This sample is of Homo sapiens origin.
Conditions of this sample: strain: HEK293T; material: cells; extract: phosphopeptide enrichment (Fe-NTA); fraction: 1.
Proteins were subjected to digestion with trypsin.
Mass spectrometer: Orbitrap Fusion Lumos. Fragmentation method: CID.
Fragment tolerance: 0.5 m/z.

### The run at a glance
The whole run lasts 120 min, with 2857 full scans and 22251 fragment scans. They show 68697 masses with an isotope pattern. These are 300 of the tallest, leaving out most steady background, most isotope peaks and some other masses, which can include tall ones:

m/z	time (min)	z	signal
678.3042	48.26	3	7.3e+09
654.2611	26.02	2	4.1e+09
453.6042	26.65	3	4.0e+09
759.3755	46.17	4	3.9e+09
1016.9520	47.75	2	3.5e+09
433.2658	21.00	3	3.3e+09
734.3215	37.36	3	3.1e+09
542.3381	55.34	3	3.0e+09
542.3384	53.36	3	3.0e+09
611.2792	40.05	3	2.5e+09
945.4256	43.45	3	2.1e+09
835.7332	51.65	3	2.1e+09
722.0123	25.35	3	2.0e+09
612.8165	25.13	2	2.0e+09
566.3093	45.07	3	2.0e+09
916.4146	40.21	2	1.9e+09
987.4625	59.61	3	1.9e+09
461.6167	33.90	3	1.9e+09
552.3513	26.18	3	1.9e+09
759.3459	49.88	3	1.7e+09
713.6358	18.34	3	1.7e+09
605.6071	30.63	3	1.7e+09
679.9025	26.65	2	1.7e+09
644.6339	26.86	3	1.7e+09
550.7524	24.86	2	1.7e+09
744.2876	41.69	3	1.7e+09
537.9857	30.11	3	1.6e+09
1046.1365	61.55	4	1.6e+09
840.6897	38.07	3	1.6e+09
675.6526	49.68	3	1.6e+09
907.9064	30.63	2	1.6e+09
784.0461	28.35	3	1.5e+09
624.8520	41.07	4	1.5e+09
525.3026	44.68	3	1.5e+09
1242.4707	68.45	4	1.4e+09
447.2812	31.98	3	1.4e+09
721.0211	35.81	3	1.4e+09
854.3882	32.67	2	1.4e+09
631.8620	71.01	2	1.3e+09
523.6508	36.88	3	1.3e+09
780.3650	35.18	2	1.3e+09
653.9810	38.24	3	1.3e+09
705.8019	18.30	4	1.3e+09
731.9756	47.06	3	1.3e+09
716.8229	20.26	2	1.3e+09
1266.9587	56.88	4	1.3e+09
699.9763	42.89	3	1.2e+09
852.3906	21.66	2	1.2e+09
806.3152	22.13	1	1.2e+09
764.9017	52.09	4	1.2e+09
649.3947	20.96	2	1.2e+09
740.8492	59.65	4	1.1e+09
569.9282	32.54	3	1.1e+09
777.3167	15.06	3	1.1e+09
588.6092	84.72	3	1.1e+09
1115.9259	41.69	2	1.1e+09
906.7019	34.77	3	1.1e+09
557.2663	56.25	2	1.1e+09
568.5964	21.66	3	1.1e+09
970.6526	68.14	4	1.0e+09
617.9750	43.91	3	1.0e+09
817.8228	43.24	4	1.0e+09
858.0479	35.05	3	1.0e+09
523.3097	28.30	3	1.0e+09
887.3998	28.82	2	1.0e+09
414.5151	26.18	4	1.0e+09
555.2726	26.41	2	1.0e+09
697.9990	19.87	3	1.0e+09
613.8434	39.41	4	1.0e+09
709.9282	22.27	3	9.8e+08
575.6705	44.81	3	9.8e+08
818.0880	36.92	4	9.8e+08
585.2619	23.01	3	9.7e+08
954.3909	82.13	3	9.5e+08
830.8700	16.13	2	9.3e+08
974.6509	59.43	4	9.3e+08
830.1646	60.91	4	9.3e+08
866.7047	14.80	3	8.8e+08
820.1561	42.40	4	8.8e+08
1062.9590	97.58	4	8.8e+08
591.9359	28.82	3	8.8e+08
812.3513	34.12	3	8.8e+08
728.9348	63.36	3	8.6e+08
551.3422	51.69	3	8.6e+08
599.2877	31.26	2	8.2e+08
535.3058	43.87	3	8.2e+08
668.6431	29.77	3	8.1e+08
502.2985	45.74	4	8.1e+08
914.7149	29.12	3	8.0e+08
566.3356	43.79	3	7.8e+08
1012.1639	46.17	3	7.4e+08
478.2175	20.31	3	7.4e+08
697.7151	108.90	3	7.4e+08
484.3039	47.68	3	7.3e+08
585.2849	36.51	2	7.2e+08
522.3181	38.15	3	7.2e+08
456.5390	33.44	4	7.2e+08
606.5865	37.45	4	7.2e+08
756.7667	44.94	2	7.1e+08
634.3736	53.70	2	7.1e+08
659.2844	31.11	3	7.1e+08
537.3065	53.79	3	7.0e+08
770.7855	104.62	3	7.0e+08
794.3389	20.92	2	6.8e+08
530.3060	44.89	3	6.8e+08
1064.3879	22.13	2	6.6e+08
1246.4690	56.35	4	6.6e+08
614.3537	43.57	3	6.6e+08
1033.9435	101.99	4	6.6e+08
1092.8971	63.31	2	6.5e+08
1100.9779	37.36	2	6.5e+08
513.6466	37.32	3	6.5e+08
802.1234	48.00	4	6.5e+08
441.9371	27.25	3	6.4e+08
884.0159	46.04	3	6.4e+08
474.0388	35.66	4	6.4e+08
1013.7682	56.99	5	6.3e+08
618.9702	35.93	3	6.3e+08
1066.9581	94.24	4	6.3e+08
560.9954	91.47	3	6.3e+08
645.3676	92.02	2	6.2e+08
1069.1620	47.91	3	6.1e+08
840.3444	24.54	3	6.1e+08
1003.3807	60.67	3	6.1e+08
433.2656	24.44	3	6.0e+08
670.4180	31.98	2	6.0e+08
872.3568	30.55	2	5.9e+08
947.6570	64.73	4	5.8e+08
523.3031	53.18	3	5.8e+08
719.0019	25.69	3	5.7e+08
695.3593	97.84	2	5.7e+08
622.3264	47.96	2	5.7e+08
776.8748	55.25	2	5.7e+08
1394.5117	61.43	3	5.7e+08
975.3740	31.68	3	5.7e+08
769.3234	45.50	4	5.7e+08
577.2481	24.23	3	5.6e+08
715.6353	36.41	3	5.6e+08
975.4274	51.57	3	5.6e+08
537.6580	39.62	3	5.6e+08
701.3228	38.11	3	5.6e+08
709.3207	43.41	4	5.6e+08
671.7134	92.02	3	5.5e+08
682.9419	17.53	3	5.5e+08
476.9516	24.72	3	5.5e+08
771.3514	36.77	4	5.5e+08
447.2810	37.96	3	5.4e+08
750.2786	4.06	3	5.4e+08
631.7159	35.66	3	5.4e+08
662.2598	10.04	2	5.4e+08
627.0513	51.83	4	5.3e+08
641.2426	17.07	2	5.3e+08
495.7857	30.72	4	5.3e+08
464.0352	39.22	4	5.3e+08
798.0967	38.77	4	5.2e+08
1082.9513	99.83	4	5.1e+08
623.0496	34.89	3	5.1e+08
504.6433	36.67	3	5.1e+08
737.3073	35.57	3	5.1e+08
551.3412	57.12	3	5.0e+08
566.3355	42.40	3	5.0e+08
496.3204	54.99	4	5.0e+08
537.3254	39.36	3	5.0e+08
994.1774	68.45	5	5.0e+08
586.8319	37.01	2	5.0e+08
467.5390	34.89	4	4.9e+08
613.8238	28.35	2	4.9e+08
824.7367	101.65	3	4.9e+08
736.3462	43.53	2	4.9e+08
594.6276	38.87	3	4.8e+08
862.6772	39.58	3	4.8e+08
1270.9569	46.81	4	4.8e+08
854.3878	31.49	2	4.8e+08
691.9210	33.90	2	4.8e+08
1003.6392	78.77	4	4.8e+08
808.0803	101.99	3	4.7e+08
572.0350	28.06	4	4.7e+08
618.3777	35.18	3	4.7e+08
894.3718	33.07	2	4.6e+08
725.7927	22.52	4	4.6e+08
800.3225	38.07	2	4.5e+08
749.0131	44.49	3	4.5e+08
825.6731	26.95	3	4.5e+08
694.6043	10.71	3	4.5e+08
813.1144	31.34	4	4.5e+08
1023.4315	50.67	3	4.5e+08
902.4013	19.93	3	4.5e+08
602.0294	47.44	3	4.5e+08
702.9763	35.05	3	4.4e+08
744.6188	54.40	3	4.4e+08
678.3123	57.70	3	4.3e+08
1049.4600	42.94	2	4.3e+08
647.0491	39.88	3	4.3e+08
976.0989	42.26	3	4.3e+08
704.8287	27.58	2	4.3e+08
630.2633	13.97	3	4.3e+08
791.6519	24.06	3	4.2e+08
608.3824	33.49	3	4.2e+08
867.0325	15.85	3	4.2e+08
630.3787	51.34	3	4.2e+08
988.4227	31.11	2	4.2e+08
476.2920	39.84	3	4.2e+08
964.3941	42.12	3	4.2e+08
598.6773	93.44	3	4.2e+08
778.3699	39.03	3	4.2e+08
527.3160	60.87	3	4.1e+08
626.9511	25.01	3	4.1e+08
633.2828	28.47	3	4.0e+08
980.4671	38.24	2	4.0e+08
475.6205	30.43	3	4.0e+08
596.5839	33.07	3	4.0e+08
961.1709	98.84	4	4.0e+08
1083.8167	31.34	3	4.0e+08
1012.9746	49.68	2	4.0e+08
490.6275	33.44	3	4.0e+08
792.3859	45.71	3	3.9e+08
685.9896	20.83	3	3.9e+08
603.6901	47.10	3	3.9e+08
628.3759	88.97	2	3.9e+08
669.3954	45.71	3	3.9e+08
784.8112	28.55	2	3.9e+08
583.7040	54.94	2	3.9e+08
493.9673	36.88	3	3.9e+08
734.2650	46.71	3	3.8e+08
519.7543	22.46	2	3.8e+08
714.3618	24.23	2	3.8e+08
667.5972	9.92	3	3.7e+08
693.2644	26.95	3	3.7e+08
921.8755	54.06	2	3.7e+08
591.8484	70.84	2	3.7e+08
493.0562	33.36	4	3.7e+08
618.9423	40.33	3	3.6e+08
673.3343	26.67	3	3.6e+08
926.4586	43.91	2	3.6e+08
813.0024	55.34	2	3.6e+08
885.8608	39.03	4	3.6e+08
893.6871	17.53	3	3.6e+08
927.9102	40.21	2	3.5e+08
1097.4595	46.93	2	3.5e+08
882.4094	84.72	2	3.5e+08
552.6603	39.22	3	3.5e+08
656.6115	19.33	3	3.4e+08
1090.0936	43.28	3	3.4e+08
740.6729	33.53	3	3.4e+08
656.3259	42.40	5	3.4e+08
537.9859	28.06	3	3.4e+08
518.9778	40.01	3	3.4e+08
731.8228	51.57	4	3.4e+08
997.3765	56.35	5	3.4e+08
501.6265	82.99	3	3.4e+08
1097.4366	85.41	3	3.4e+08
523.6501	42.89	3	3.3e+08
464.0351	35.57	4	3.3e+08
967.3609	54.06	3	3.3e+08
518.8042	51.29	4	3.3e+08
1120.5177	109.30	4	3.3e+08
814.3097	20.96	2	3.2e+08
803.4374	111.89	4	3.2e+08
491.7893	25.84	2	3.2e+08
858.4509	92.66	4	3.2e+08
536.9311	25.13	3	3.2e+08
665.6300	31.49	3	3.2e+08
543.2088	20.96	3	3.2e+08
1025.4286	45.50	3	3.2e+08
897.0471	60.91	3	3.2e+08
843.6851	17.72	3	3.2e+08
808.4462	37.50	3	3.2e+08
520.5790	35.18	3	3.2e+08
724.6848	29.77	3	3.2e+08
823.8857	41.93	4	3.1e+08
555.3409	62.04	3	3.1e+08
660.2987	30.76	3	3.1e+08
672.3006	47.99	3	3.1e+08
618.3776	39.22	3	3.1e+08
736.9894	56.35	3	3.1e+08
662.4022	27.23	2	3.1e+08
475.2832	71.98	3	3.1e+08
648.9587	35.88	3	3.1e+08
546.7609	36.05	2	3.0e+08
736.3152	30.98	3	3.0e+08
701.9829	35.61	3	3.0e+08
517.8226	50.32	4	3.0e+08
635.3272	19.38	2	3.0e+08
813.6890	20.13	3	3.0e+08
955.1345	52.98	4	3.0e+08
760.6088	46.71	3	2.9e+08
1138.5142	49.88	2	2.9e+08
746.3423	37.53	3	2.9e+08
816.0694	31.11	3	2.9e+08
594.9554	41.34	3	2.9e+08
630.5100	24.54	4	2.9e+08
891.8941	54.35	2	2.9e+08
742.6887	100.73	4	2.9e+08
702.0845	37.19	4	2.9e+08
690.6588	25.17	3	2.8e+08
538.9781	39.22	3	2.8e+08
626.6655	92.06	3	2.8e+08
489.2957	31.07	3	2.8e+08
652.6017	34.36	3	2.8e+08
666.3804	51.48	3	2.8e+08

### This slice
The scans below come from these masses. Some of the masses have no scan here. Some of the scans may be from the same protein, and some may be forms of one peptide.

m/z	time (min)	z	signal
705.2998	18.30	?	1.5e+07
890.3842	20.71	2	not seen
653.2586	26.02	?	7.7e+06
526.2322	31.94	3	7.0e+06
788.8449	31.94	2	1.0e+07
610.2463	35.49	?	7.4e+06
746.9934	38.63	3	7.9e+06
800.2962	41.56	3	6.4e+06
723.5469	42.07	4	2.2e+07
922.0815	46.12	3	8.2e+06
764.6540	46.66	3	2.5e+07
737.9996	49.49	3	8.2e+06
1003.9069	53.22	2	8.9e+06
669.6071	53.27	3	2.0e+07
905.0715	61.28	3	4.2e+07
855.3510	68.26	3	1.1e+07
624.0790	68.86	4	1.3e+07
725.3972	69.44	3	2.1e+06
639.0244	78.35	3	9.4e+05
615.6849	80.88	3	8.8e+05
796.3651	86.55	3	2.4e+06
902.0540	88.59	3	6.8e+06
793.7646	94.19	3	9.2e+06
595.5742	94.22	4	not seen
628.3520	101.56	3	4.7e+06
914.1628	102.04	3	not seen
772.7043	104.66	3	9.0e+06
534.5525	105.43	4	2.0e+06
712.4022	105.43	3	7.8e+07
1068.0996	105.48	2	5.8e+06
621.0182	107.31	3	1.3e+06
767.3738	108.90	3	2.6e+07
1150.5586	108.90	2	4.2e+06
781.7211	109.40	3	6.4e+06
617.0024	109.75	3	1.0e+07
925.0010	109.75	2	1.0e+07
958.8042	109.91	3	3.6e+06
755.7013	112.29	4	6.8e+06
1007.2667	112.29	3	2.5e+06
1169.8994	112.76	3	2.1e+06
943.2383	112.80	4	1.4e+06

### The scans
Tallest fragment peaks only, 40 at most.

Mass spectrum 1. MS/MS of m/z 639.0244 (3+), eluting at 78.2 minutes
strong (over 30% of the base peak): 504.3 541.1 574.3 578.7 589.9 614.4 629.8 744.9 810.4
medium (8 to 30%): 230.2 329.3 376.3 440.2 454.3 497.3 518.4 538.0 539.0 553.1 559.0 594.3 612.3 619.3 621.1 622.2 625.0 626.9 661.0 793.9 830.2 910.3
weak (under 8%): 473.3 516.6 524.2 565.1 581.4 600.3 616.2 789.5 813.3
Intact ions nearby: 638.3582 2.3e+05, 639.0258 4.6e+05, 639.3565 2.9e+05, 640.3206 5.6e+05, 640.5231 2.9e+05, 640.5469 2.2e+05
Ranked matches:
  (tmt)-VPAPFS(ph)PPPSK(tmt)PR (prob. 0.99)
Protein: NHS-like protein 3 (NHSL3, Q9P206)
Interpreted peaks: b1 (329.3), b7-H3PO4^2 (454.3), b3 (497.3), y7^2 (504.3), y8-H3PO4^2 (539.0), b4 (594.3), b9^2 (600.3), y9-H3PO4^2 or y3-NH3 (612.3), y3 (629.8), y10-H3PO4^2 (661.0), y12-H3PO4^2 or y11^2 (744.9), y12^2 (793.9), b6-H3PO4 (810.4)

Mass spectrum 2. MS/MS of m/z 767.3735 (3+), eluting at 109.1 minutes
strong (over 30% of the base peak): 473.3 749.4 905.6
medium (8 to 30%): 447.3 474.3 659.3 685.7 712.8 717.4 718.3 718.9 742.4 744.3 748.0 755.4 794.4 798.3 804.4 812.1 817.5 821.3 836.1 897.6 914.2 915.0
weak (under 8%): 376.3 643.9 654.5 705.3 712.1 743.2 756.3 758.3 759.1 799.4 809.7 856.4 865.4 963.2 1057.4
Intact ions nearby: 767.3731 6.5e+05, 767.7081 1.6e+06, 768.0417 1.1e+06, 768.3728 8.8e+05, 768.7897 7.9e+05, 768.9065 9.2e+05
Ranked matches:
  (tmt)-SSSMS(ph)YVDGFIGTWPK(tmt) (prob. 0.60)
  (tmt)-SSS(ph)MSYVDGFIGTWPK(tmt) (prob. 0.10)
  (tmt)-SS(ph)SMSYVDGFIGTWPK(tmt) (prob. 0.10)
  (tmt)-SSSMSY(ph)VDGFIGTWPK(tmt) (prob. 0.05)
The peaks do not settle the modification site.
Protein: Calmodulin-regulated spectrin-associated protein 2 (CAMSAP2, Q08AD1)
Interpreted peaks for the leading candidate: y2 (473.3), y2+i (474.3), y3 (659.3), b10^2 (685.7), b11^2 or y4-H2O (742.4), y5 (817.5), b13^2 (821.3), y13-H3PO4^2 (856.4), b14-H3PO4^2 (865.4), y13^2 (905.6), b15-H3PO4^2 or b14^2 (914.2), b15^2 (963.2)

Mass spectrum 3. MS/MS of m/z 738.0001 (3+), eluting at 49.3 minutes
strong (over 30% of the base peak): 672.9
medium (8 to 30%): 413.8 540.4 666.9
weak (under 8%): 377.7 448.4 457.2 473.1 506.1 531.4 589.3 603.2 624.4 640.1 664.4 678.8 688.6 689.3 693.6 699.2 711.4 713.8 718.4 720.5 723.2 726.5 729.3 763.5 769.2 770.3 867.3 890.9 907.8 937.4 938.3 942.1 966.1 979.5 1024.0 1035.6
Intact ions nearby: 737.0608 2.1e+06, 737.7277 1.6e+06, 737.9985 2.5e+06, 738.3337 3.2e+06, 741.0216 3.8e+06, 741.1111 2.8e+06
Ranked matches:
  (tmt)-ERVPDSPS(ph)PAPS(ph)LEEGR (prob. 0.70)
  (tmt)-ERVPDS(ph)PSPAPS(ph)LEEGR (prob. 0.25)
The peaks do not settle the modification site.
Protein: Dachshund homolog 1 (DACH1, Q9UI36)
Interpreted peaks for the leading candidate: b5^2 (413.8), b6^2 (457.2), b8-H3PO4^2 (540.4), y5 (603.2), b10-H3PO4^2 (624.4), b11-H3PO4^2 (672.9), b4 (711.4), y7 (867.3), b15-H3PO4^2 (942.1), y9 (1035.6)

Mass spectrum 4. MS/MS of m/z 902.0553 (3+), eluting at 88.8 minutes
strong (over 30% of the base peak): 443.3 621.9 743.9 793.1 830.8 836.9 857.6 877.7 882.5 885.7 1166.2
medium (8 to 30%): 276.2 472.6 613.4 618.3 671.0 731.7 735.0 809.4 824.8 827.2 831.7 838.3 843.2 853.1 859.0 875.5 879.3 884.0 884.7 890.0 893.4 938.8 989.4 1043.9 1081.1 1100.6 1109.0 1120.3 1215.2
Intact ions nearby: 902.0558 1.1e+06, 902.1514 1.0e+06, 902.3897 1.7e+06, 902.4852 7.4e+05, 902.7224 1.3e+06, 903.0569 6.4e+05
Ranked matches:
  (tmt)-REEGS(ph)DIEDEDMEELLNDTR (prob. 0.99)
Protein: ATP-dependent RNA helicase DDX55 (DDX55, Q8NHQ9)
Interpreted peaks: y2 (276.2), b6-H3PO4^2 (443.3), b8^2 (613.4), y5 or y10^2 (618.3), b9-H3PO4^2 (621.9), b9^2 (671.0), b11-H3PO4^2 (743.9), b11^2 (793.1), b12-H3PO4^2 (809.4), b14-H3PO4^2 (938.8), y8 (989.4), b15^2 (1043.9), b16^2 (1100.6), y9 (1120.3), b18-H3PO4^2 (1166.2), b18^2 (1215.2)

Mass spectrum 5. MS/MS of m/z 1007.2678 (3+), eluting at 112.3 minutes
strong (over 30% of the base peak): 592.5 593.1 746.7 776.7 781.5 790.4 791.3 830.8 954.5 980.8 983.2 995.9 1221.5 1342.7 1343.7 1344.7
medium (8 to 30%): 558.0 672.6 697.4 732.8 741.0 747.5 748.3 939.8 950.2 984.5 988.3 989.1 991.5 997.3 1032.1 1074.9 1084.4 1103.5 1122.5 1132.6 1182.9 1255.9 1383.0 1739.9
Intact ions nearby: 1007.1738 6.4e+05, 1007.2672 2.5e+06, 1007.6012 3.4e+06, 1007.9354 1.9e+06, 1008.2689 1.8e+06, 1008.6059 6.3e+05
Ranked matches:
  (tmt)-TITLVK(tmt)S(ph)PISVPGGSALISNLGK(tmt) (prob. 0.85)
Protein: Host cell factor 1 (HCFC1, P51610)
Interpreted peaks: b6^2 (558.0), b7-H3PO4^2 (592.5), b9-H3PO4^2 (697.4), b10-H3PO4^2 (741.0), b9^2 (746.7), b10^2 or b11-H3PO4^2 (790.4), b15-H3PO4^2 (939.8), b15^2 (988.3), b17-H3PO4^2 (1032.1), y18^2 or y19-H3PO4^2 (1132.6), y12 (1342.7)

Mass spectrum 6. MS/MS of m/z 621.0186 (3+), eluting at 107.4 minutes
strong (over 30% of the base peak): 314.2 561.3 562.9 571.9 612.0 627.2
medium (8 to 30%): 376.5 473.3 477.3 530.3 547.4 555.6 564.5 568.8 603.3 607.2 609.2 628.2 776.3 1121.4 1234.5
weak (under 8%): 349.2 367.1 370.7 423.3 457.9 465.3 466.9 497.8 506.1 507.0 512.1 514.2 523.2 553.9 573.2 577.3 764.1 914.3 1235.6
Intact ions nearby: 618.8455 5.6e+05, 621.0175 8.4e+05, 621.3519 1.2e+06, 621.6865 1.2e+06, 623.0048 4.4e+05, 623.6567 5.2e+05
Ranked matches:
  (tmt)-LMGLS(ph)PNVLPGPK(tmt) (prob. 0.99)
Protein: Dachshund homolog 1 (DACH1, Q9UI36)
Interpreted peaks: y4^2 (314.2), y5^2 (370.7), y2 (473.3), y7^2 (477.3), y3 (530.3), b8^2 (561.3), b9-H3PO4^2 (568.8), y4 (627.2), y4+i (628.2), b8 (1121.4), b9 (1234.5), b9+i (1235.6)

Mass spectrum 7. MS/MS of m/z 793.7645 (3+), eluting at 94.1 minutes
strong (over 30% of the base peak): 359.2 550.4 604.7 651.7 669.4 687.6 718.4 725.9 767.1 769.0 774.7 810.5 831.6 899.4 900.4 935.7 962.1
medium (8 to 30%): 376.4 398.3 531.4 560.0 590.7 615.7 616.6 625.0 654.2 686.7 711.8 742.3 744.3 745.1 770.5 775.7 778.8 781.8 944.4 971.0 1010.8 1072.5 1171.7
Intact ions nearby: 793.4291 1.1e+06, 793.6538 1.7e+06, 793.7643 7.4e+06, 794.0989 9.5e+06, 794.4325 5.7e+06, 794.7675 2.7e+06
Ranked matches:
  (tmt)-EPGGRS(ph)PAFVQLAPLSSK(tmt) (prob. 0.99)
Protein: Host cell factor 1 (HCFC1, P51610)
Interpreted peaks: b1 (359.2), y1 (376.4), b6-H3PO4^2 (398.3), b8^2 (531.4), y3 (550.4), b9^2 (604.7), b10^2 (654.2), b11-H3PO4^2 (669.4), b11^2 (718.4), b12-H3PO4^2 (725.9), y5-H2O (742.3), y12^2 (744.3), b12^2 (774.7), b13^2 (810.5), y6 (831.6), y7 (944.4), y17-H3PO4^2 or y16^2 (962.1), y8 (1072.5), y9 (1171.7)

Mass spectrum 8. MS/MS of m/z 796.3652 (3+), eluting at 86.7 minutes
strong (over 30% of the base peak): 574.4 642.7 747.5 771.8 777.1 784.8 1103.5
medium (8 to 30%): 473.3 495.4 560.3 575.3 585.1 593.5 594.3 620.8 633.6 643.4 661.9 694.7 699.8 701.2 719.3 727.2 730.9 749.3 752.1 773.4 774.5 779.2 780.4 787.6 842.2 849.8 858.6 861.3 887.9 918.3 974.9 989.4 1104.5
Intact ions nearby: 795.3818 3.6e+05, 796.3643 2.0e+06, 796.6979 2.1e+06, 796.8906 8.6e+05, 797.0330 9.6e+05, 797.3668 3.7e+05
Ranked matches:
  (tmt)-QNLWFANPGGSNS(ph)MPSQSR (prob. 0.75)
  (tmt)-QNLWFANPGGS(ph)NSMPSQSR (prob. 0.20)
The peaks do not settle the modification site.
Protein: Protein Smaug homolog 2 (SAMD4B, Q5PRF9)
Interpreted peaks for the leading candidate: y5 (574.4), y5+i (575.3), b3 or y11-H2O^2 (585.1), y12^2 (642.7), y13^2 (699.8), b11^2 (701.2), b14-H3PO4^2 (858.6), b5 (918.3), b6 (989.4), b7 (1103.5), b7+i (1104.5)

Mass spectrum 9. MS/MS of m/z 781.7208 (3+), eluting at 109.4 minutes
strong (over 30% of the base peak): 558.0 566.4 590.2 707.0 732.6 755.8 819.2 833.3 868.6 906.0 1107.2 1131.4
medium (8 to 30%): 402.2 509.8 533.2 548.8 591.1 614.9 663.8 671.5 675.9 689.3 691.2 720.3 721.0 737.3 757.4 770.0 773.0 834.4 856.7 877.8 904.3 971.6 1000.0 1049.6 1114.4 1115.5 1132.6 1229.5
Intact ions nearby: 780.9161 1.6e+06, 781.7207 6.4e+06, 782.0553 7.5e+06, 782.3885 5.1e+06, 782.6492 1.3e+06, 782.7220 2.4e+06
Ranked matches:
  (tmt)-GWAFGS(ph)NSLPIAGSVGMGVAR (prob. 0.70)
  (tmt)-GWAFGSNS(ph)LPIAGSVGMGVAR (prob. 0.20)
The peaks do not settle the modification site.
Protein: Protein Smaug homolog 2 (SAMD4B, Q5PRF9)
Interpreted peaks for the leading candidate: y4 (402.2), y5 (533.2), y12-H2O^2 (548.8), y12^2 (558.0), y6 (590.2), y6+i (591.1), b10^2 (663.8), b11-H3PO4^2 (671.5), y7 (689.3), b4 (691.2), b12-H3PO4^2 (707.0), b11^2 (720.3), b12^2 (755.8), y9 (833.3), y9+i (834.4), b15-H2O^2 (868.6), b15^2 (877.8), y10 (904.3), b16^2 (906.0), b17^2 (971.6), b18^2 (1000.0), b19^2 (1049.6), y12 (1114.4), y12+i (1115.5), b9-H3PO4 (1131.4), b9-H3PO4+i (1132.6), b9 (1229.5)

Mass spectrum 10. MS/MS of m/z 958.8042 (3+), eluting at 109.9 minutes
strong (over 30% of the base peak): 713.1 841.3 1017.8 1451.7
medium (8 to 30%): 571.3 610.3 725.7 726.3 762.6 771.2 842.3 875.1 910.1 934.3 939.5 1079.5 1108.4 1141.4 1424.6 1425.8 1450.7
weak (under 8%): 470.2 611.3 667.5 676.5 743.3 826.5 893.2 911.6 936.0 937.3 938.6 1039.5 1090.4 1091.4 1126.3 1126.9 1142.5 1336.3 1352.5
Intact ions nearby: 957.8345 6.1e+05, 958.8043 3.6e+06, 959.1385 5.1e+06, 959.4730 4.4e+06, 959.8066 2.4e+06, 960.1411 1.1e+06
Ranked matches:
  (tmt)-SMS(ph)LIPTSPQVPGEWPSPEELGAR (prob. 0.65)
  (tmt)-S(ph)MSLIPTSPQVPGEWPSPEELGAR (prob. 0.20)
The peaks do not settle the modification site.
Protein: Protein Smaug homolog 2 (SAMD4B, Q5PRF9)
Interpreted peaks for the leading candidate: y10^2 (571.3), y13^2 (713.1), b12-H3PO4^2 or b11^2 (725.7), b5-H3PO4 (743.3), y14^2 (762.6), y7 (771.2), y15^2 (826.5), b5 (841.3), b5+i (842.3), y16^2 (875.1), b15-H3PO4^2 (911.6), y9-H2O (937.3), y19^2 (1017.8), b7 (1039.5), b8-H2O (1108.4), y10 (1141.4), y10+i (1142.5), y13 (1424.6), y13+i (1425.8), b11 (1450.7), b11+i (1451.7)

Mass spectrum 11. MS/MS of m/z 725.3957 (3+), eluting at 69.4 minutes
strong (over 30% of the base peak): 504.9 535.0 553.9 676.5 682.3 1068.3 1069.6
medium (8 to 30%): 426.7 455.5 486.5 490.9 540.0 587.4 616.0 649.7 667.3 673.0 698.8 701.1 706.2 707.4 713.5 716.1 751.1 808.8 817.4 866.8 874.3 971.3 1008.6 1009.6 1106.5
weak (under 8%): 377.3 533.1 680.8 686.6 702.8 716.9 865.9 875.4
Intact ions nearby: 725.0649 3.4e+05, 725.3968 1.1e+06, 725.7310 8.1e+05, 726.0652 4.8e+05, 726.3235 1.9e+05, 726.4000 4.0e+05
Ranked matches:
  (tmt)-K(tmt)PS(ph)VGVPPPASPSYPR (prob. 0.90)
Protein: NHS-like protein 3 (NHSL3, Q9P206)
Interpreted peaks: b3-H3PO4^2 (377.3), b4-H3PO4^2 or b3^2 (426.7), b5-H3PO4^2 (455.5), y9^2 (486.5), b6-H3PO4^2 (504.9), y10^2 (535.0), b6^2 (553.9), b1 (587.4), b2-NH3 (667.3), y6 (706.2), y8 (874.3), y8+i (875.4), y9 (971.3), b6-H3PO4 (1008.6), b6-H3PO4+i (1009.6), y10 (1068.3), b6 (1106.5)

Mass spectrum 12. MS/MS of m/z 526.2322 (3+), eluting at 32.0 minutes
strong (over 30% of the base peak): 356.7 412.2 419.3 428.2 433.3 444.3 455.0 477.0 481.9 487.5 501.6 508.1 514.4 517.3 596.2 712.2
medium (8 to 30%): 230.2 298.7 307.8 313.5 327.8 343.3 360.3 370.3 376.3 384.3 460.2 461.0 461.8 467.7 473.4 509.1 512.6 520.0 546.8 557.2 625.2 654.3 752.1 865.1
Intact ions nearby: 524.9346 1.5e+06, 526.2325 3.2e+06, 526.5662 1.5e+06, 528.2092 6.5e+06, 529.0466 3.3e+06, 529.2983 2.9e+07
Ranked matches:
  (tmt)-DET(ph)PLST(ph)PTAR (prob. 0.90)
  (tmt)-DET(ph)PLS(ph)TPTAR (prob. 0.10)
The peaks do not settle the modification site.
Protein: Dachshund homolog 1 (DACH1, Q9UI36)
Interpreted peaks for the leading candidate: y6-H3PO4^2 (307.8), y5^2 (313.5), y6^2 (356.7), b5-H3PO4^2 (384.3), b5^2 (433.3), y4 (444.3), y8^2 (461.8), b6-H2O^2 (467.7), b6^2 (477.0), b3-H3PO4 (557.2), y5 (625.2), b4-H3PO4 (654.3), y6 (712.2), b4 (752.1), b5 (865.1)

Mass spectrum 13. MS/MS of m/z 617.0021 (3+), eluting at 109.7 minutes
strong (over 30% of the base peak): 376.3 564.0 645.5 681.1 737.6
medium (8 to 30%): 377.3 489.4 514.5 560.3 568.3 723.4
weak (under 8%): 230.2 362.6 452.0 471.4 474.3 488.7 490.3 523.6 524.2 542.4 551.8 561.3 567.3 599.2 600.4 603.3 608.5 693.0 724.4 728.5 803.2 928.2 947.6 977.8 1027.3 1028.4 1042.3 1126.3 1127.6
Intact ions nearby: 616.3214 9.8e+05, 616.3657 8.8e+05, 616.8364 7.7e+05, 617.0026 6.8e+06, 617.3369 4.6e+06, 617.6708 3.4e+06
Ranked matches:
  (tmt)-TVT(ph)AMDVVYALK(tmt) (prob. 0.65)
  (tmt)-T(ph)VTAMDVVYALK(tmt) (prob. 0.30)
The peaks do not settle the modification site.
Protein: Histone H4 (H4C1, P62805)
Interpreted peaks for the leading candidate: y1 (376.3), y1+i (377.3), y2 (489.4), y2+i (490.3), b7^2 or b8-H3PO4^2 (514.5), y3 (560.3), y3+i (561.3), b8^2 (564.0), b9^2 (645.5), b10^2 (681.1), y4 (723.4), y4+i (724.4), b11-H2O^2 (728.5), b11^2 (737.6), b6 (928.2), b7 (1027.3), b8 (1126.3)

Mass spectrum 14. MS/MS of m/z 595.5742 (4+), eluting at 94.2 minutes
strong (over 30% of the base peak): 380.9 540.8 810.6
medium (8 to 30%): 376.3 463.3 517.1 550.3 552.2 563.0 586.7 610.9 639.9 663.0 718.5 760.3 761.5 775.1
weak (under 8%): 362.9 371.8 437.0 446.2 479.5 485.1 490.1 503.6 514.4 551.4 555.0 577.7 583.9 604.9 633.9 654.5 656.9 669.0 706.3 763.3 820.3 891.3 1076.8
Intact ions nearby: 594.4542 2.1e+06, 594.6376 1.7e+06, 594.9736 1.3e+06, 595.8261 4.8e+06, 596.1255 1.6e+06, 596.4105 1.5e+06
The same neutral mass as scan 7, at another charge and at about the same time. Recurring here: scan 7's b9^2, b10^2, b11^2, b12^2, b13^2, y1 and y3.
Ranked matches:
  (tmt)-EPGGRS(ph)PAFVQLAPLSSK(tmt) (prob. 0.99)
Protein: Host cell factor 1 (HCFC1, P51610)
Interpreted peaks: y1 (376.3), y5^2 (380.9), y2-NH3 (446.2), y2 (463.3), y3 (550.3), y3+i (551.4), b4-H2O (552.2), y9^2 (586.7), b9^2 (604.9), b10^2 (654.5), b11^2 (718.5), y5 (760.3), b12^2 (775.1), b13^2 (810.6)

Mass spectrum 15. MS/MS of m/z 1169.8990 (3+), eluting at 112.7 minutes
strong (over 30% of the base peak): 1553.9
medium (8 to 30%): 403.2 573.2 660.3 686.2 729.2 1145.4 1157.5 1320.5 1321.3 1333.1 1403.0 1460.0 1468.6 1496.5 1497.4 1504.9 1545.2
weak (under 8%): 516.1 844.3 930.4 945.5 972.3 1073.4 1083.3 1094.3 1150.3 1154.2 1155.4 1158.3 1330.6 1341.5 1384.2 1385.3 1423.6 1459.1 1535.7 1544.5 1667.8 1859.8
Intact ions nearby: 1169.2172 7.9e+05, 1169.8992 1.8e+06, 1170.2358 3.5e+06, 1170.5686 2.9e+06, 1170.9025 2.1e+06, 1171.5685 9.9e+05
Ranked matches:
  (tmt)-DMLAS(ph)PSTSGQLSQFGASLYGQQSALGLPMR (prob. 0.70)
  (tmt)-DMLASPS(ph)TSGQLSQFGASLYGQQSALGLPMR (prob. 0.10)
  (tmt)-DMLASPSTS(ph)GQLSQFGASLYGQQSALGLPMR (prob. 0.10)
The peaks do not settle the modification site.
Protein: CCR4-NOT transcription complex subunit 2 (CNOT2, Q9NZN8)
Interpreted peaks for the leading candidate: y3 (403.2), y4 (516.1), y5 (573.2), b4 (660.3), y6 (686.2), b5-H3PO4 (729.2), y8 (844.3), b15^2 (930.4), b17-H3PO4^2 (945.5), y9 (972.3), y11 (1157.5), y11+i (1158.3), y12 (1320.5), b23^2 or y26-NH3^2 (1333.1), y26^2 (1341.5), b25-H2O^2 or b25-NH3^2 (1403.0), b26-H2O^2 (1459.1), y28^2 (1460.0), b26^2 (1468.6), b27^2 (1496.5), b12 (1497.4), b15 (1859.8)

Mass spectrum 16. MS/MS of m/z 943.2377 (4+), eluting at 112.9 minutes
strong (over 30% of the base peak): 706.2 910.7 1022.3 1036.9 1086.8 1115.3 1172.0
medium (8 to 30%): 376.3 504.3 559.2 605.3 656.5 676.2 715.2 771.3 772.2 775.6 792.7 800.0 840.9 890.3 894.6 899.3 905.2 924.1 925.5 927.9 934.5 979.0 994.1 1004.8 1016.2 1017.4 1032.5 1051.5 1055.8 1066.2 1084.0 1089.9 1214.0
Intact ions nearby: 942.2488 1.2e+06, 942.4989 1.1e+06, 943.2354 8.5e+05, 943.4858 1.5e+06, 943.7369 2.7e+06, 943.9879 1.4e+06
Ranked matches:
  (tmt)-MVVPTQSAQGTVIGSS(ph)PQMSGMAALAAAAAATQK(tmt) (prob. 0.65)
  (tmt)-MVVPTQSAQGTVIGSSPQMS(ph)GMAALAAAAAATQK(tmt) (prob. 0.15)
  (tmt)-MVVPTQSAQGTVIGS(ph)SPQMSGMAALAAAAAATQK(tmt) (prob. 0.05)
The peaks do not settle the modification site.
Protein: Host cell factor 1 (HCFC1, P51610)
Interpreted peaks for the leading candidate: y1 (376.3), y2 (504.3), b3 (559.2), y3 (605.3), b4 (656.5), y4 (676.2), y17^2 (910.7), y19-H3PO4^2 (994.1), y21-H3PO4^2 (1066.2), y20^2 (1086.8), y21^2 (1115.3), y22^2 (1172.0)

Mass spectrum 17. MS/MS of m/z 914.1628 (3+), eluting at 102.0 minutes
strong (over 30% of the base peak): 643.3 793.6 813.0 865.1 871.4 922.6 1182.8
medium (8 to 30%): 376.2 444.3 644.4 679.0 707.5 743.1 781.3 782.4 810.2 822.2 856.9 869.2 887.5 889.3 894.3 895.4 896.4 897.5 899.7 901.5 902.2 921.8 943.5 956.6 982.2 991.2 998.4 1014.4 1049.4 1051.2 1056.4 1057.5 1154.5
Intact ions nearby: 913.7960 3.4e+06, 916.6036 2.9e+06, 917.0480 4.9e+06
Ranked matches:
  (tmt)-TIPMSAIITQAGATGVTSS(ph)PGIK(tmt) via the M+1 peak (prob. 0.90)
  (tmt)-TIPMSAIITQAGATGVTS(ph)SPGIK(tmt) via the M+1 peak (prob. 0.10)
The peaks do not settle the modification site.
Protein: Host cell factor 1 (HCFC1, P51610)
Interpreted peaks for the leading candidate: y1 (376.2), b2 (444.3), y4 (643.3), y4+i (644.4), b11^2 or y13-H3PO4^2 (679.0), b12^2 (707.5), b13^2 or y14-H3PO4^2 (743.1), b14^2 (793.6), y5 (810.2), b15-H2O^2 (813.0), b15^2 (822.2), b16^2 (871.4), y6 (897.5), b17^2 (921.8), b7 (943.5), b18-H2O^2 (956.6), y18^2 (991.2), y7 (998.4), b19^2 (1049.4), y20-H3PO4^2 (1051.2), b8 or y9-H3PO4 (1056.4), y9 (1154.5), b22^2 (1182.8)

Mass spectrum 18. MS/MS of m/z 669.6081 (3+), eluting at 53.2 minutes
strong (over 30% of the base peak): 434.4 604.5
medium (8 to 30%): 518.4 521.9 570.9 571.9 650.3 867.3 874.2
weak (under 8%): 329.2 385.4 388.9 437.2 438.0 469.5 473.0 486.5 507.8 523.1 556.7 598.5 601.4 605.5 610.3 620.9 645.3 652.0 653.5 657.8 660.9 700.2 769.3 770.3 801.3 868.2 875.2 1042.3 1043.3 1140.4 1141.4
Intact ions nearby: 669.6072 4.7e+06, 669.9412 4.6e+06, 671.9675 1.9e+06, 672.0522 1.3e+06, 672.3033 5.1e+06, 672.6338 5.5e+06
Ranked matches:
  (tmt)-VPDS(ph)PS(ph)PAPS(ph)LEEGR (prob. 0.85)
Protein: Dachshund homolog 1 (DACH1, Q9UI36)
Interpreted peaks: b1 (329.2), y7^2 (434.4), y9^2 (518.4), b8-H3PO4^2 (521.9), b8^2 (570.9), y11-H3PO4^2 (601.4), y11^2 (650.3), y7 (867.3), y7+i (868.2), b6-H3PO4 (874.2), b6-H3PO4+i (875.2), b8 (1140.4), b8+i (1141.4)

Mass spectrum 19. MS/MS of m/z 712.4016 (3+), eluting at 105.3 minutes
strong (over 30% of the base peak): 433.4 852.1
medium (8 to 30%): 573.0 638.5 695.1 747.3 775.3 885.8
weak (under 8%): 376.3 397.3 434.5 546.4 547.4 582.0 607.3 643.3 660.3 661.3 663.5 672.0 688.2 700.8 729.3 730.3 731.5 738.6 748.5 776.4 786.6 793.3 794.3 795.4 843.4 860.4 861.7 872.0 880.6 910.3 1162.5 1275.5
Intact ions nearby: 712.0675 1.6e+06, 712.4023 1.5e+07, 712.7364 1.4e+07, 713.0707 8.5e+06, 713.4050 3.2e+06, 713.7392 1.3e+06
Ranked matches:
  (tmt)-S(ph)PISVPGGSALISNLGK(tmt) (prob. 0.90)
  (tmt)-SPIS(ph)VPGGSALISNLGK(tmt) (prob. 0.05)
The peaks do not settle the modification site.
Protein: Host cell factor 1 (HCFC1, P51610)
Interpreted peaks for the leading candidate: y1 (376.3), y2 (433.4), y2+i (434.5), b10-H2O^2 (573.0), b10^2 (582.0), b3 (607.3), b11^2 (638.5), y4-NH3 (643.3), y4 (660.3), y4+i (661.3), y12^2 (672.0), b12^2 (695.1), y5-NH3 (730.3), y5-NH3+i (731.5), b13^2 (738.6), y5 (747.3), y5+i (748.5), b5-H2O (775.3), b5-H2O+i (776.4), b14-H2O^2 (786.6), b5 (793.3), b5+i (794.3), b15^2 (852.1), y6 (860.4), b16^2 (880.6), b10 (1162.5), b11 (1275.5)

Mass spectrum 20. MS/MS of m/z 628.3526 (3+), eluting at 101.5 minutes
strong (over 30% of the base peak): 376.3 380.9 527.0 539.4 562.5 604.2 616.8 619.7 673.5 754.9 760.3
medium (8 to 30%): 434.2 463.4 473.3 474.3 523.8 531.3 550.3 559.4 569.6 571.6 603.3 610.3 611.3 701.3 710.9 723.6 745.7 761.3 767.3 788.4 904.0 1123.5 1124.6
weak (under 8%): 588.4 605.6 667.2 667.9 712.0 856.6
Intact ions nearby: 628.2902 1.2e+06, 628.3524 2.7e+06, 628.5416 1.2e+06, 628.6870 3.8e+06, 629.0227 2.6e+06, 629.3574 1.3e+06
Against scan 14, this peptide measures about 496.23 Da lighter. Shared peaks include that scan's y1, y2, y3, y5 and y5^2. Shifted by that mass, divided by the ion's charge: that scan's b12^2 to 527.0 (b7^2 here), b13^2 to 562.5 (b8^2 here).
Ranked matches:
  (tmt)-S(ph)PAFVQLAPLSSK(tmt) (prob. 0.90)
Protein: Host cell factor 1 (HCFC1, P51610)
Interpreted peaks: y1 (376.3), y5^2 (380.9), y2 (463.4), y7^2 (473.3), b7^2 (527.0), y3 (550.3), b8^2 (562.5), b9^2 (611.3), b10^2 (667.2), b11^2 (710.9), b12^2 (754.9), y5 (760.3), y5+i (761.3), b8 (1123.5), b8+i (1124.6)

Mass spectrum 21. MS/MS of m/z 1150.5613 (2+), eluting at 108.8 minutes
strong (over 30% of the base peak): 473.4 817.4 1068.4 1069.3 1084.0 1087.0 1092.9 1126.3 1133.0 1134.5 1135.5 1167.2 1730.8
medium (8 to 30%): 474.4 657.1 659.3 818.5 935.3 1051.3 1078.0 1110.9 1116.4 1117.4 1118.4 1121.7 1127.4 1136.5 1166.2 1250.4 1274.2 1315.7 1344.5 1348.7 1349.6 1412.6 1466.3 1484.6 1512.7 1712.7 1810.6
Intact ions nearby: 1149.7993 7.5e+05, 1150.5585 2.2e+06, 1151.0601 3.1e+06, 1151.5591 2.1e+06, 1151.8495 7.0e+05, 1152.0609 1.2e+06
Ranked matches:
  (tmt)-S(ph)SSMSYVDGFIGTWPK(tmt) (prob. 0.35)
  (tmt)-SS(ph)SMSYVDGFIGTWPK(tmt) (prob. 0.20)
  (tmt)-SSS(ph)MSYVDGFIGTWPK(tmt) (prob. 0.20)
  (tmt)-SSSMS(ph)YVDGFIGTWPK(tmt) (prob. 0.15)
The peaks do not settle the modification site.
Protein: Calmodulin-regulated spectrin-associated protein 2 (CAMSAP2, Q08AD1)
Interpreted peaks for the leading candidate: y2 (473.4), y2+i (474.4), y3 (659.3), y5 (817.4), b6-NH3 (935.3), b7 (1051.3), b8-H3PO4 (1068.4), b8-H3PO4+i (1069.3), y8 (1134.5), b8 (1166.2), y10 (1348.7), y13-NH3 (1712.7)

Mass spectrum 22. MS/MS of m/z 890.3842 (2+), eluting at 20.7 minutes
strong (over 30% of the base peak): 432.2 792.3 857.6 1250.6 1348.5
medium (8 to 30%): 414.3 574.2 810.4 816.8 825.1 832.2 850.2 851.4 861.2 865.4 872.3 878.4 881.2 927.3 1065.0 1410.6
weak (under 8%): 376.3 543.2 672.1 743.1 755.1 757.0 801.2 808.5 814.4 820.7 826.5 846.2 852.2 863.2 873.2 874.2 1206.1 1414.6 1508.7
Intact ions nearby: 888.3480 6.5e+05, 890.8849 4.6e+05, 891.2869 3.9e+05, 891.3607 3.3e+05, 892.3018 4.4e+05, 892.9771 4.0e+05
Ranked matches:
  (tmt)-SDPPEGS(ph)EEAAEPR (prob. 0.90)
Protein: Cip1-interacting zinc finger protein (CIZ1, Q9ULV3)
Interpreted peaks: b2-H2O (414.3), b2 (432.2), y5 (543.2), y6 (672.1), b5 (755.1), y7 (801.2), y9-H3PO4 (927.3), y12-H3PO4 (1250.6), y12 (1348.5), b12-H3PO4 (1410.6), b12 (1508.7)

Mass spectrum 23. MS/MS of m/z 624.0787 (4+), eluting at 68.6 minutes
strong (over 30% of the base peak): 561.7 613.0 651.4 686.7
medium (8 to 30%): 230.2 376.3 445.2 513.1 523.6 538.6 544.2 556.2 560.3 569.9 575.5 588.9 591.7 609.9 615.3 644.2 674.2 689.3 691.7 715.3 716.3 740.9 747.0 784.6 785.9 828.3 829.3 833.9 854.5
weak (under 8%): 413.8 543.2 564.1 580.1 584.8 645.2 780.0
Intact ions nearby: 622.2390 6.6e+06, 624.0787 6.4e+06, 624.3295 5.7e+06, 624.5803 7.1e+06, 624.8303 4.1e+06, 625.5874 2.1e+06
Ranked matches:
  (tmt)-TPSEALWK(tmt)PTHEDS(ph)K(tmt) (prob. 0.99)
Protein: General transcription factor 3C polypeptide 4 (GTF3C4, Q9UKN8)
Interpreted peaks: y1 (376.3), y5-H3PO4^2 (413.8), y2-H3PO4 (445.2), y6^2 or y7-H3PO4^2 (513.1), y2 (543.2), y3-H3PO4 (560.3), y7^2 (561.7), b11^3 (569.9), y11-H3PO4^3 (584.8), b12^3 (613.0), b4 (644.2), b13^3 (651.4), b8^2 (686.7), b5 (715.3), b6 (828.3), y9^2 (833.9)

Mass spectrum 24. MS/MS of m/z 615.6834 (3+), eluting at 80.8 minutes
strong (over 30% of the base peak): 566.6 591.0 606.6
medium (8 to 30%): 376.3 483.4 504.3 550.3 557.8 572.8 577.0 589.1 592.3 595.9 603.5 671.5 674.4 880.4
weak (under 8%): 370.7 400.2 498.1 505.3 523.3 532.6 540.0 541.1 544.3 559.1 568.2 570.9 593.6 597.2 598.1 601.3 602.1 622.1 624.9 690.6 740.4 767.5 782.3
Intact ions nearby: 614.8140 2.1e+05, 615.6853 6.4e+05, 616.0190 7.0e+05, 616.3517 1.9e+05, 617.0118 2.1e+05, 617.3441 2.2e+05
Ranked matches:
  (tmt)-S(ph)TVLGLPQHVQK(tmt) (prob. 0.60)
  (tmt)-ST(ph)VLGLPQHVQK(tmt) (prob. 0.40)
The peaks do not settle the modification site.
Protein: NHS-like protein 3 (NHSL3, Q9P206)
Interpreted peaks for the leading candidate: y1 (376.3), b2-H3PO4 (400.2), y6^2 (483.4), b2 (498.1), y2 (504.3), y2+i (505.3), y7^2 (540.0), y8^2 (568.2), b9-H3PO4^2 (572.8), b3 (597.2), y3 (603.5), y9^2 (624.9), b10^2 (671.5), y10^2 (674.4), y4 (740.4), b5 (767.5), b6 (880.4)

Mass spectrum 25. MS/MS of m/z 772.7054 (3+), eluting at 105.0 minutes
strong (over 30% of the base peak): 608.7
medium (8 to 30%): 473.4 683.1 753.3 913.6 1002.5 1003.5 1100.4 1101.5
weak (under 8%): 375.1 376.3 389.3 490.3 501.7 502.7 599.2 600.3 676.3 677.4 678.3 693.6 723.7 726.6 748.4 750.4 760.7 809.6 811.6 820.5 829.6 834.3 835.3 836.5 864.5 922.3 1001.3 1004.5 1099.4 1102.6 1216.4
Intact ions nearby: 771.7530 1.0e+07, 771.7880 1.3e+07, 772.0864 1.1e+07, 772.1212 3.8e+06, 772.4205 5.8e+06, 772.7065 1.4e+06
Ranked matches:
  (tmt)-SSSM(ox)S(ph)YVDGFIGTWPK(tmt) (prob. 0.35)
  (tmt)-SSSM(ox)SY(ph)VDGFIGTWPK(tmt) (prob. 0.15)
  (tmt)-SSS(ph)M(ox)SYVDGFIGTWPK(tmt) (prob. 0.10)
  (tmt)-SS(ph)SM(ox)SYVDGFIGTWPK(tmt) (prob. 0.10)
The peaks do not settle the modification site.
Protein: Calmodulin-regulated spectrin-associated protein 2 (CAMSAP2, Q08AD1), if the peptide is right
Interpreted peaks for the leading candidate: y2 (473.4), b11^2 (750.4), b13-H2O^2 (820.5), b13^2 (829.6), y13-H3PO4^2 (864.5)

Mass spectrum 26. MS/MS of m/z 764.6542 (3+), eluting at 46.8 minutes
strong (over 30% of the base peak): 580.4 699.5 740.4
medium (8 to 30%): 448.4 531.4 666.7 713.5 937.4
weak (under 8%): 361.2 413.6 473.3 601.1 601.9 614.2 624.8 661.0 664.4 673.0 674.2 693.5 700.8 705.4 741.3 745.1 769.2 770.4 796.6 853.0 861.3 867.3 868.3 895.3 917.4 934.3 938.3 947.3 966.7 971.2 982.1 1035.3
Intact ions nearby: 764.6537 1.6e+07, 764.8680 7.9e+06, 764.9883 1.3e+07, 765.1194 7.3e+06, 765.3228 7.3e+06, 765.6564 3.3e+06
Against scan 18, the neutral mass is about 285.14 Da heavier. Recurring here: that scan's y7. Shifted by that mass, divided by the ion's charge: that scan's b1 to 614.2 (b3 here), b8^2 to 713.5 (b10^2 here).
Ranked matches:
  (tmt)-ERVPDS(ph)PS(ph)PAPS(ph)LEEGR (prob. 0.98)
Protein: Dachshund homolog 1 (DACH1, Q9UI36)
Interpreted peaks: y3 (361.2), b6-H3PO4^2 (448.4), b8-H3PO4^2 (580.4), b3 (614.2), b10-H3PO4^2 (664.4), b10^2 (713.5), y7-H3PO4 (769.2), b13-H3PO4^2 (853.0), y7 (867.3), y7+i (868.3), b6-H3PO4 (895.3), b14-H3PO4^2 (917.4), y9-H3PO4 (937.4), b15-H3PO4^2 (982.1), y9 (1035.3)

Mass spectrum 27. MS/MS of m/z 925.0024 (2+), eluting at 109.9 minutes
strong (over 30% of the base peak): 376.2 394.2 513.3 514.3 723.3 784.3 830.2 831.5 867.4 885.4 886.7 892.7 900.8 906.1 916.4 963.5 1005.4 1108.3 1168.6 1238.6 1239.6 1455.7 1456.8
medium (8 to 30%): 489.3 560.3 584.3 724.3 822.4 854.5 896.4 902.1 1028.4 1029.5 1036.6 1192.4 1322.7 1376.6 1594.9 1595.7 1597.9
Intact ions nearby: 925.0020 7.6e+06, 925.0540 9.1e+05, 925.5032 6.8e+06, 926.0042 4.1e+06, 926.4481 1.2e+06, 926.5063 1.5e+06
Ranked matches:
  (tmt)-TVT(ph)AMDVVYALK(tmt) (prob. 0.60)
  (tmt)-T(ph)VTAMDVVYALK(tmt) (prob. 0.40)
The peaks do not settle the modification site.
Protein: Histone H4 (H4C1, P62805)
Interpreted peaks for the leading candidate: y1 (376.2), y2 (489.3), b3-H3PO4 (513.3), b3-H3PO4+i (514.3), y3 (560.3), b4-H3PO4 (584.3), y4 (723.3), y5 (822.4), b6-H3PO4 (830.2), precursor-H2O^2 (916.4), b8-H3PO4 (1028.4), y7 (1036.6), y9 (1238.6), b11-H2O (1455.7)

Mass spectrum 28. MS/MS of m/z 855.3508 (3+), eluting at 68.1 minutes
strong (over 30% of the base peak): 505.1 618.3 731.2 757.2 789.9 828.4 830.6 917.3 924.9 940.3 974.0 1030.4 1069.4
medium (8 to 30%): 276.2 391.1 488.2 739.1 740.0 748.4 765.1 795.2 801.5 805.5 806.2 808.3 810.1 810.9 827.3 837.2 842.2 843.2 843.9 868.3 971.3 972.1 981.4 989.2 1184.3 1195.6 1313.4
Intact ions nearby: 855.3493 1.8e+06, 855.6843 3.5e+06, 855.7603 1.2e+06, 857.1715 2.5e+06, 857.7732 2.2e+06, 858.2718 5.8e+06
Relative to scan 4, this peptide measures about 140.11 Da lighter. Shared peaks include scan 4's y2. Shifted by that mass, divided by the ion's charge: scan 4's b15^2 to 974.0 (b14^2 here), b16^2 to 1030.4 (b15^2 here).
Ranked matches:
  (tmt)-EEGS(ph)DIEDEDM(ox)EELLNDTR (prob. 0.99)
Protein: ATP-dependent RNA helicase DDX55 (DDX55, Q8NHQ9)
Interpreted peaks: y2 (276.2), y3 (391.1), b2 (488.2), y4 (505.1), y5 (618.3), y6 (731.2), b11-H3PO4^2 or y12-H2O^2 (739.1), y12^2 (748.4), b5 (827.3), b6-H3PO4 (842.2), b12-H2O^2 (843.9), b13-H3PO4^2 (868.3), b13^2 (917.3), b14-H3PO4^2 (924.9), b6 (940.3), b7-H3PO4 (971.3), b14^2 (974.0), b15-H3PO4^2 (981.4), b15^2 (1030.4), b7 (1069.4), b8 (1184.3), b18^2 (1195.6), b9 (1313.4)

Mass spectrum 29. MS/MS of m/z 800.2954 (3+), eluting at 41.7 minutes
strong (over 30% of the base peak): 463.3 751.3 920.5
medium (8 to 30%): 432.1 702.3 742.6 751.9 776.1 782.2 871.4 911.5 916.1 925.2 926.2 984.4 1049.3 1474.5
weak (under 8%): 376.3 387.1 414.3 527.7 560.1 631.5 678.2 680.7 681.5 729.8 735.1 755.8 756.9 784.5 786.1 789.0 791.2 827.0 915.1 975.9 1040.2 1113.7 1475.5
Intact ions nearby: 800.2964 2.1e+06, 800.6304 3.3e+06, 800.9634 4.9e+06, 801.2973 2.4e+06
Ranked matches:
  (ac)-MEEQPQMQDADEPADS(ph)GGEGR (prob. 0.99)
Protein: Centromere protein H (CENPH, Q9H3R5)
Interpreted peaks: b3 (432.1), y9^2 (463.3), y10^2 (527.7), b4 (560.1), y13^2 (678.2), y14^2 (742.6), b13^2 (786.1), y17-H3PO4^2 (871.4), y17-H2O^2 (911.5), b7 (916.1), y17^2 (920.5), y9 (925.2), y9+i (926.2), y18^2 (984.4), y19^2 (1049.3), y20^2 (1113.7), b12 (1474.5), b12+i (1475.5)

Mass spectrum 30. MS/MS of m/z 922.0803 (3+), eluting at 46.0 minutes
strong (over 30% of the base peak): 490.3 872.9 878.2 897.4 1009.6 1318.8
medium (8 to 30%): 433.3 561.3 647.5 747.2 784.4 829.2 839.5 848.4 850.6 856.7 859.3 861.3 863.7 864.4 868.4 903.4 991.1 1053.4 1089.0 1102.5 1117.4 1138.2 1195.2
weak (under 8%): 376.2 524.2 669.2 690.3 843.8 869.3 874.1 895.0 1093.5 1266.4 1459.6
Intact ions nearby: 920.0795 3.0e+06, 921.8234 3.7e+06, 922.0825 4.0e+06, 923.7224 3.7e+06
Ranked matches:
  (tmt)-VGPADDGPAPS(ph)GEEEGEGGGEAGGK(tmt) (prob. 0.99)
Protein: General transcription factor 3C polypeptide 4 (GTF3C4, Q9UKN8)
Interpreted peaks: y1 (376.2), y2 (433.3), y3 (490.3), y10^2 (524.2), y4 (561.3), y5 (690.3), y6 (747.2), b6 (784.4), b15^2 (859.3), y8 (861.3), y16^2 (878.2), b17-H3PO4^2 (903.4), y19^2 (991.1), b19^2 or b9 (1009.6), b21-H3PO4^2 (1053.4), b22-H3PO4^2 (1089.0), b21-H2O^2 (1093.5), b21^2 (1102.5), b23-H3PO4^2 (1117.4), b22^2 (1138.2), b24^2 (1195.2), b13 (1459.6)

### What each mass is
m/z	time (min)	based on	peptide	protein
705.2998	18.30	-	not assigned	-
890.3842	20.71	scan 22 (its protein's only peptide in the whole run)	(tmt)-SDPPEGS(ph)EEAAEPR	CIZ1 (rests on one peptide)
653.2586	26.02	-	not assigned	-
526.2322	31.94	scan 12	(tmt)-DET(ph)PLST(ph)PTAR (site uncertain)	DACH1
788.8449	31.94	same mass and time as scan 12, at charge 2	(tmt)-DET(ph)PLST(ph)PTAR (site uncertain)	DACH1
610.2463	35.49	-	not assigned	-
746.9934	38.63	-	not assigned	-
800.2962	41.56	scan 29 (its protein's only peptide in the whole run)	(ac)-MEEQPQMQDADEPADS(ph)GGEGR	CENPH (rests on one peptide)
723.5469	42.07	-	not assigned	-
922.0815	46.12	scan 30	(tmt)-VGPADDGPAPS(ph)GEEEGEGGGEAGGK(tmt)	GTF3C4
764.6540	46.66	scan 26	(tmt)-ERVPDS(ph)PS(ph)PAPS(ph)LEEGR	DACH1
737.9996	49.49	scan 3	(tmt)-ERVPDSPS(ph)PAPS(ph)LEEGR (site uncertain)	DACH1
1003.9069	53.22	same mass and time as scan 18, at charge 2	(tmt)-VPDS(ph)PS(ph)PAPS(ph)LEEGR	DACH1
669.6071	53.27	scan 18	(tmt)-VPDS(ph)PS(ph)PAPS(ph)LEEGR	DACH1
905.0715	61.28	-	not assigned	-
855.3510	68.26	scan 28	(tmt)-EEGS(ph)DIEDEDM(ox)EELLNDTR	DDX55
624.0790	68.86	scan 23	(tmt)-TPSEALWK(tmt)PTHEDS(ph)K(tmt)	GTF3C4
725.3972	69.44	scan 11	(tmt)-K(tmt)PS(ph)VGVPPPASPSYPR	NHSL3
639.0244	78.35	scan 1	(tmt)-VPAPFS(ph)PPPSK(tmt)PR	NHSL3
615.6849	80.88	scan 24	(tmt)-S(ph)TVLGLPQHVQK(tmt) (site uncertain)	NHSL3
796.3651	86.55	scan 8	(tmt)-QNLWFANPGGSNS(ph)MPSQSR (site uncertain)	SAMD4B
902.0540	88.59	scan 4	(tmt)-REEGS(ph)DIEDEDMEELLNDTR	DDX55
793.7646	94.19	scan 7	(tmt)-EPGGRS(ph)PAFVQLAPLSSK(tmt)	HCFC1
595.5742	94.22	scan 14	(tmt)-EPGGRS(ph)PAFVQLAPLSSK(tmt)	HCFC1
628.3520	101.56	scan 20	(tmt)-S(ph)PAFVQLAPLSSK(tmt)	HCFC1
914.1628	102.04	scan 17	(tmt)-TIPMSAIITQAGATGVTSS(ph)PGIK(tmt) via the M+1 peak (site uncertain)	HCFC1
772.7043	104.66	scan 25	(tmt)-SSSM(ox)S(ph)YVDGFIGTWPK(tmt) (only a guess)	CAMSAP2, if the peptide is right
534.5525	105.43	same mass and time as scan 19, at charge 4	(tmt)-S(ph)PISVPGGSALISNLGK(tmt) (site uncertain)	HCFC1
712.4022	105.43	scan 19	(tmt)-S(ph)PISVPGGSALISNLGK(tmt) (site uncertain)	HCFC1
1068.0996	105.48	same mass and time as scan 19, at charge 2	(tmt)-S(ph)PISVPGGSALISNLGK(tmt) (site uncertain)	HCFC1
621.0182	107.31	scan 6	(tmt)-LMGLS(ph)PNVLPGPK(tmt)	DACH1
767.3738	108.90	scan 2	(tmt)-SSSMS(ph)YVDGFIGTWPK(tmt) (site uncertain)	CAMSAP2
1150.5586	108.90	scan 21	(tmt)-S(ph)SSMSYVDGFIGTWPK(tmt) (site uncertain)	CAMSAP2
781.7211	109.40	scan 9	(tmt)-GWAFGS(ph)NSLPIAGSVGMGVAR (site uncertain)	SAMD4B
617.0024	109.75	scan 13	(tmt)-TVT(ph)AMDVVYALK(tmt) (site uncertain)	H4C1
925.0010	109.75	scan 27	(tmt)-TVT(ph)AMDVVYALK(tmt) (site uncertain)	H4C1
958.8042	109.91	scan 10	(tmt)-SMS(ph)LIPTSPQVPGEWPSPEELGAR (site uncertain)	SAMD4B
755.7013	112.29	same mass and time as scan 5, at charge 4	(tmt)-TITLVK(tmt)S(ph)PISVPGGSALISNLGK(tmt)	HCFC1
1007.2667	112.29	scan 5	(tmt)-TITLVK(tmt)S(ph)PISVPGGSALISNLGK(tmt)	HCFC1
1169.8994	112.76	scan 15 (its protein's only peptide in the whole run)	(tmt)-DMLAS(ph)PSTSGQLSQFGASLYGQQSALGLPMR (site uncertain)	CNOT2 (rests on one peptide)
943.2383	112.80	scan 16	(tmt)-MVVPTQSAQGTVIGSS(ph)PQMSGMAALAAAAAATQK(tmt) (site uncertain)	HCFC1

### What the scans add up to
- Scans 1, 11 and 24: 3 peptides of NHS-like protein 3 (NHSL3, Q9P206). These scans cover residues 161-172, 607-619 and 969-984 of its 1035 residues.
- Scans 3, 6, 12, 18 and 26: 4 peptides of Dachshund homolog 1 (DACH1, Q9UI36). These scans cover residues 486-502, 543-555 and 576-586 of its 758 residues.
- Scans 4 and 28: 2 peptides of ATP-dependent RNA helicase DDX55 (DDX55, Q8NHQ9). These scans cover residues 540-559 of its 600 residues.
- Scans 5, 7, 14, 16, 17, 19 and 20: 6 peptides of Host cell factor 1 (HCFC1, P51610). These scans cover residues 525-558, 660-682, 771-793 and 1200-1217 of its 2035 residues.
- Scans 8, 9 and 10: 3 peptides of Protein Smaug homolog 2 (SAMD4B, Q5PRF9). These scans cover residues 236-259, 550-570 and 616-634 of its 694 residues.
- Scans 23 and 30: 2 peptides of General transcription factor 3C polypeptide 4 (GTF3C4, Q9UKN8). These scans cover residues 9-33 and 591-605 of its 822 residues.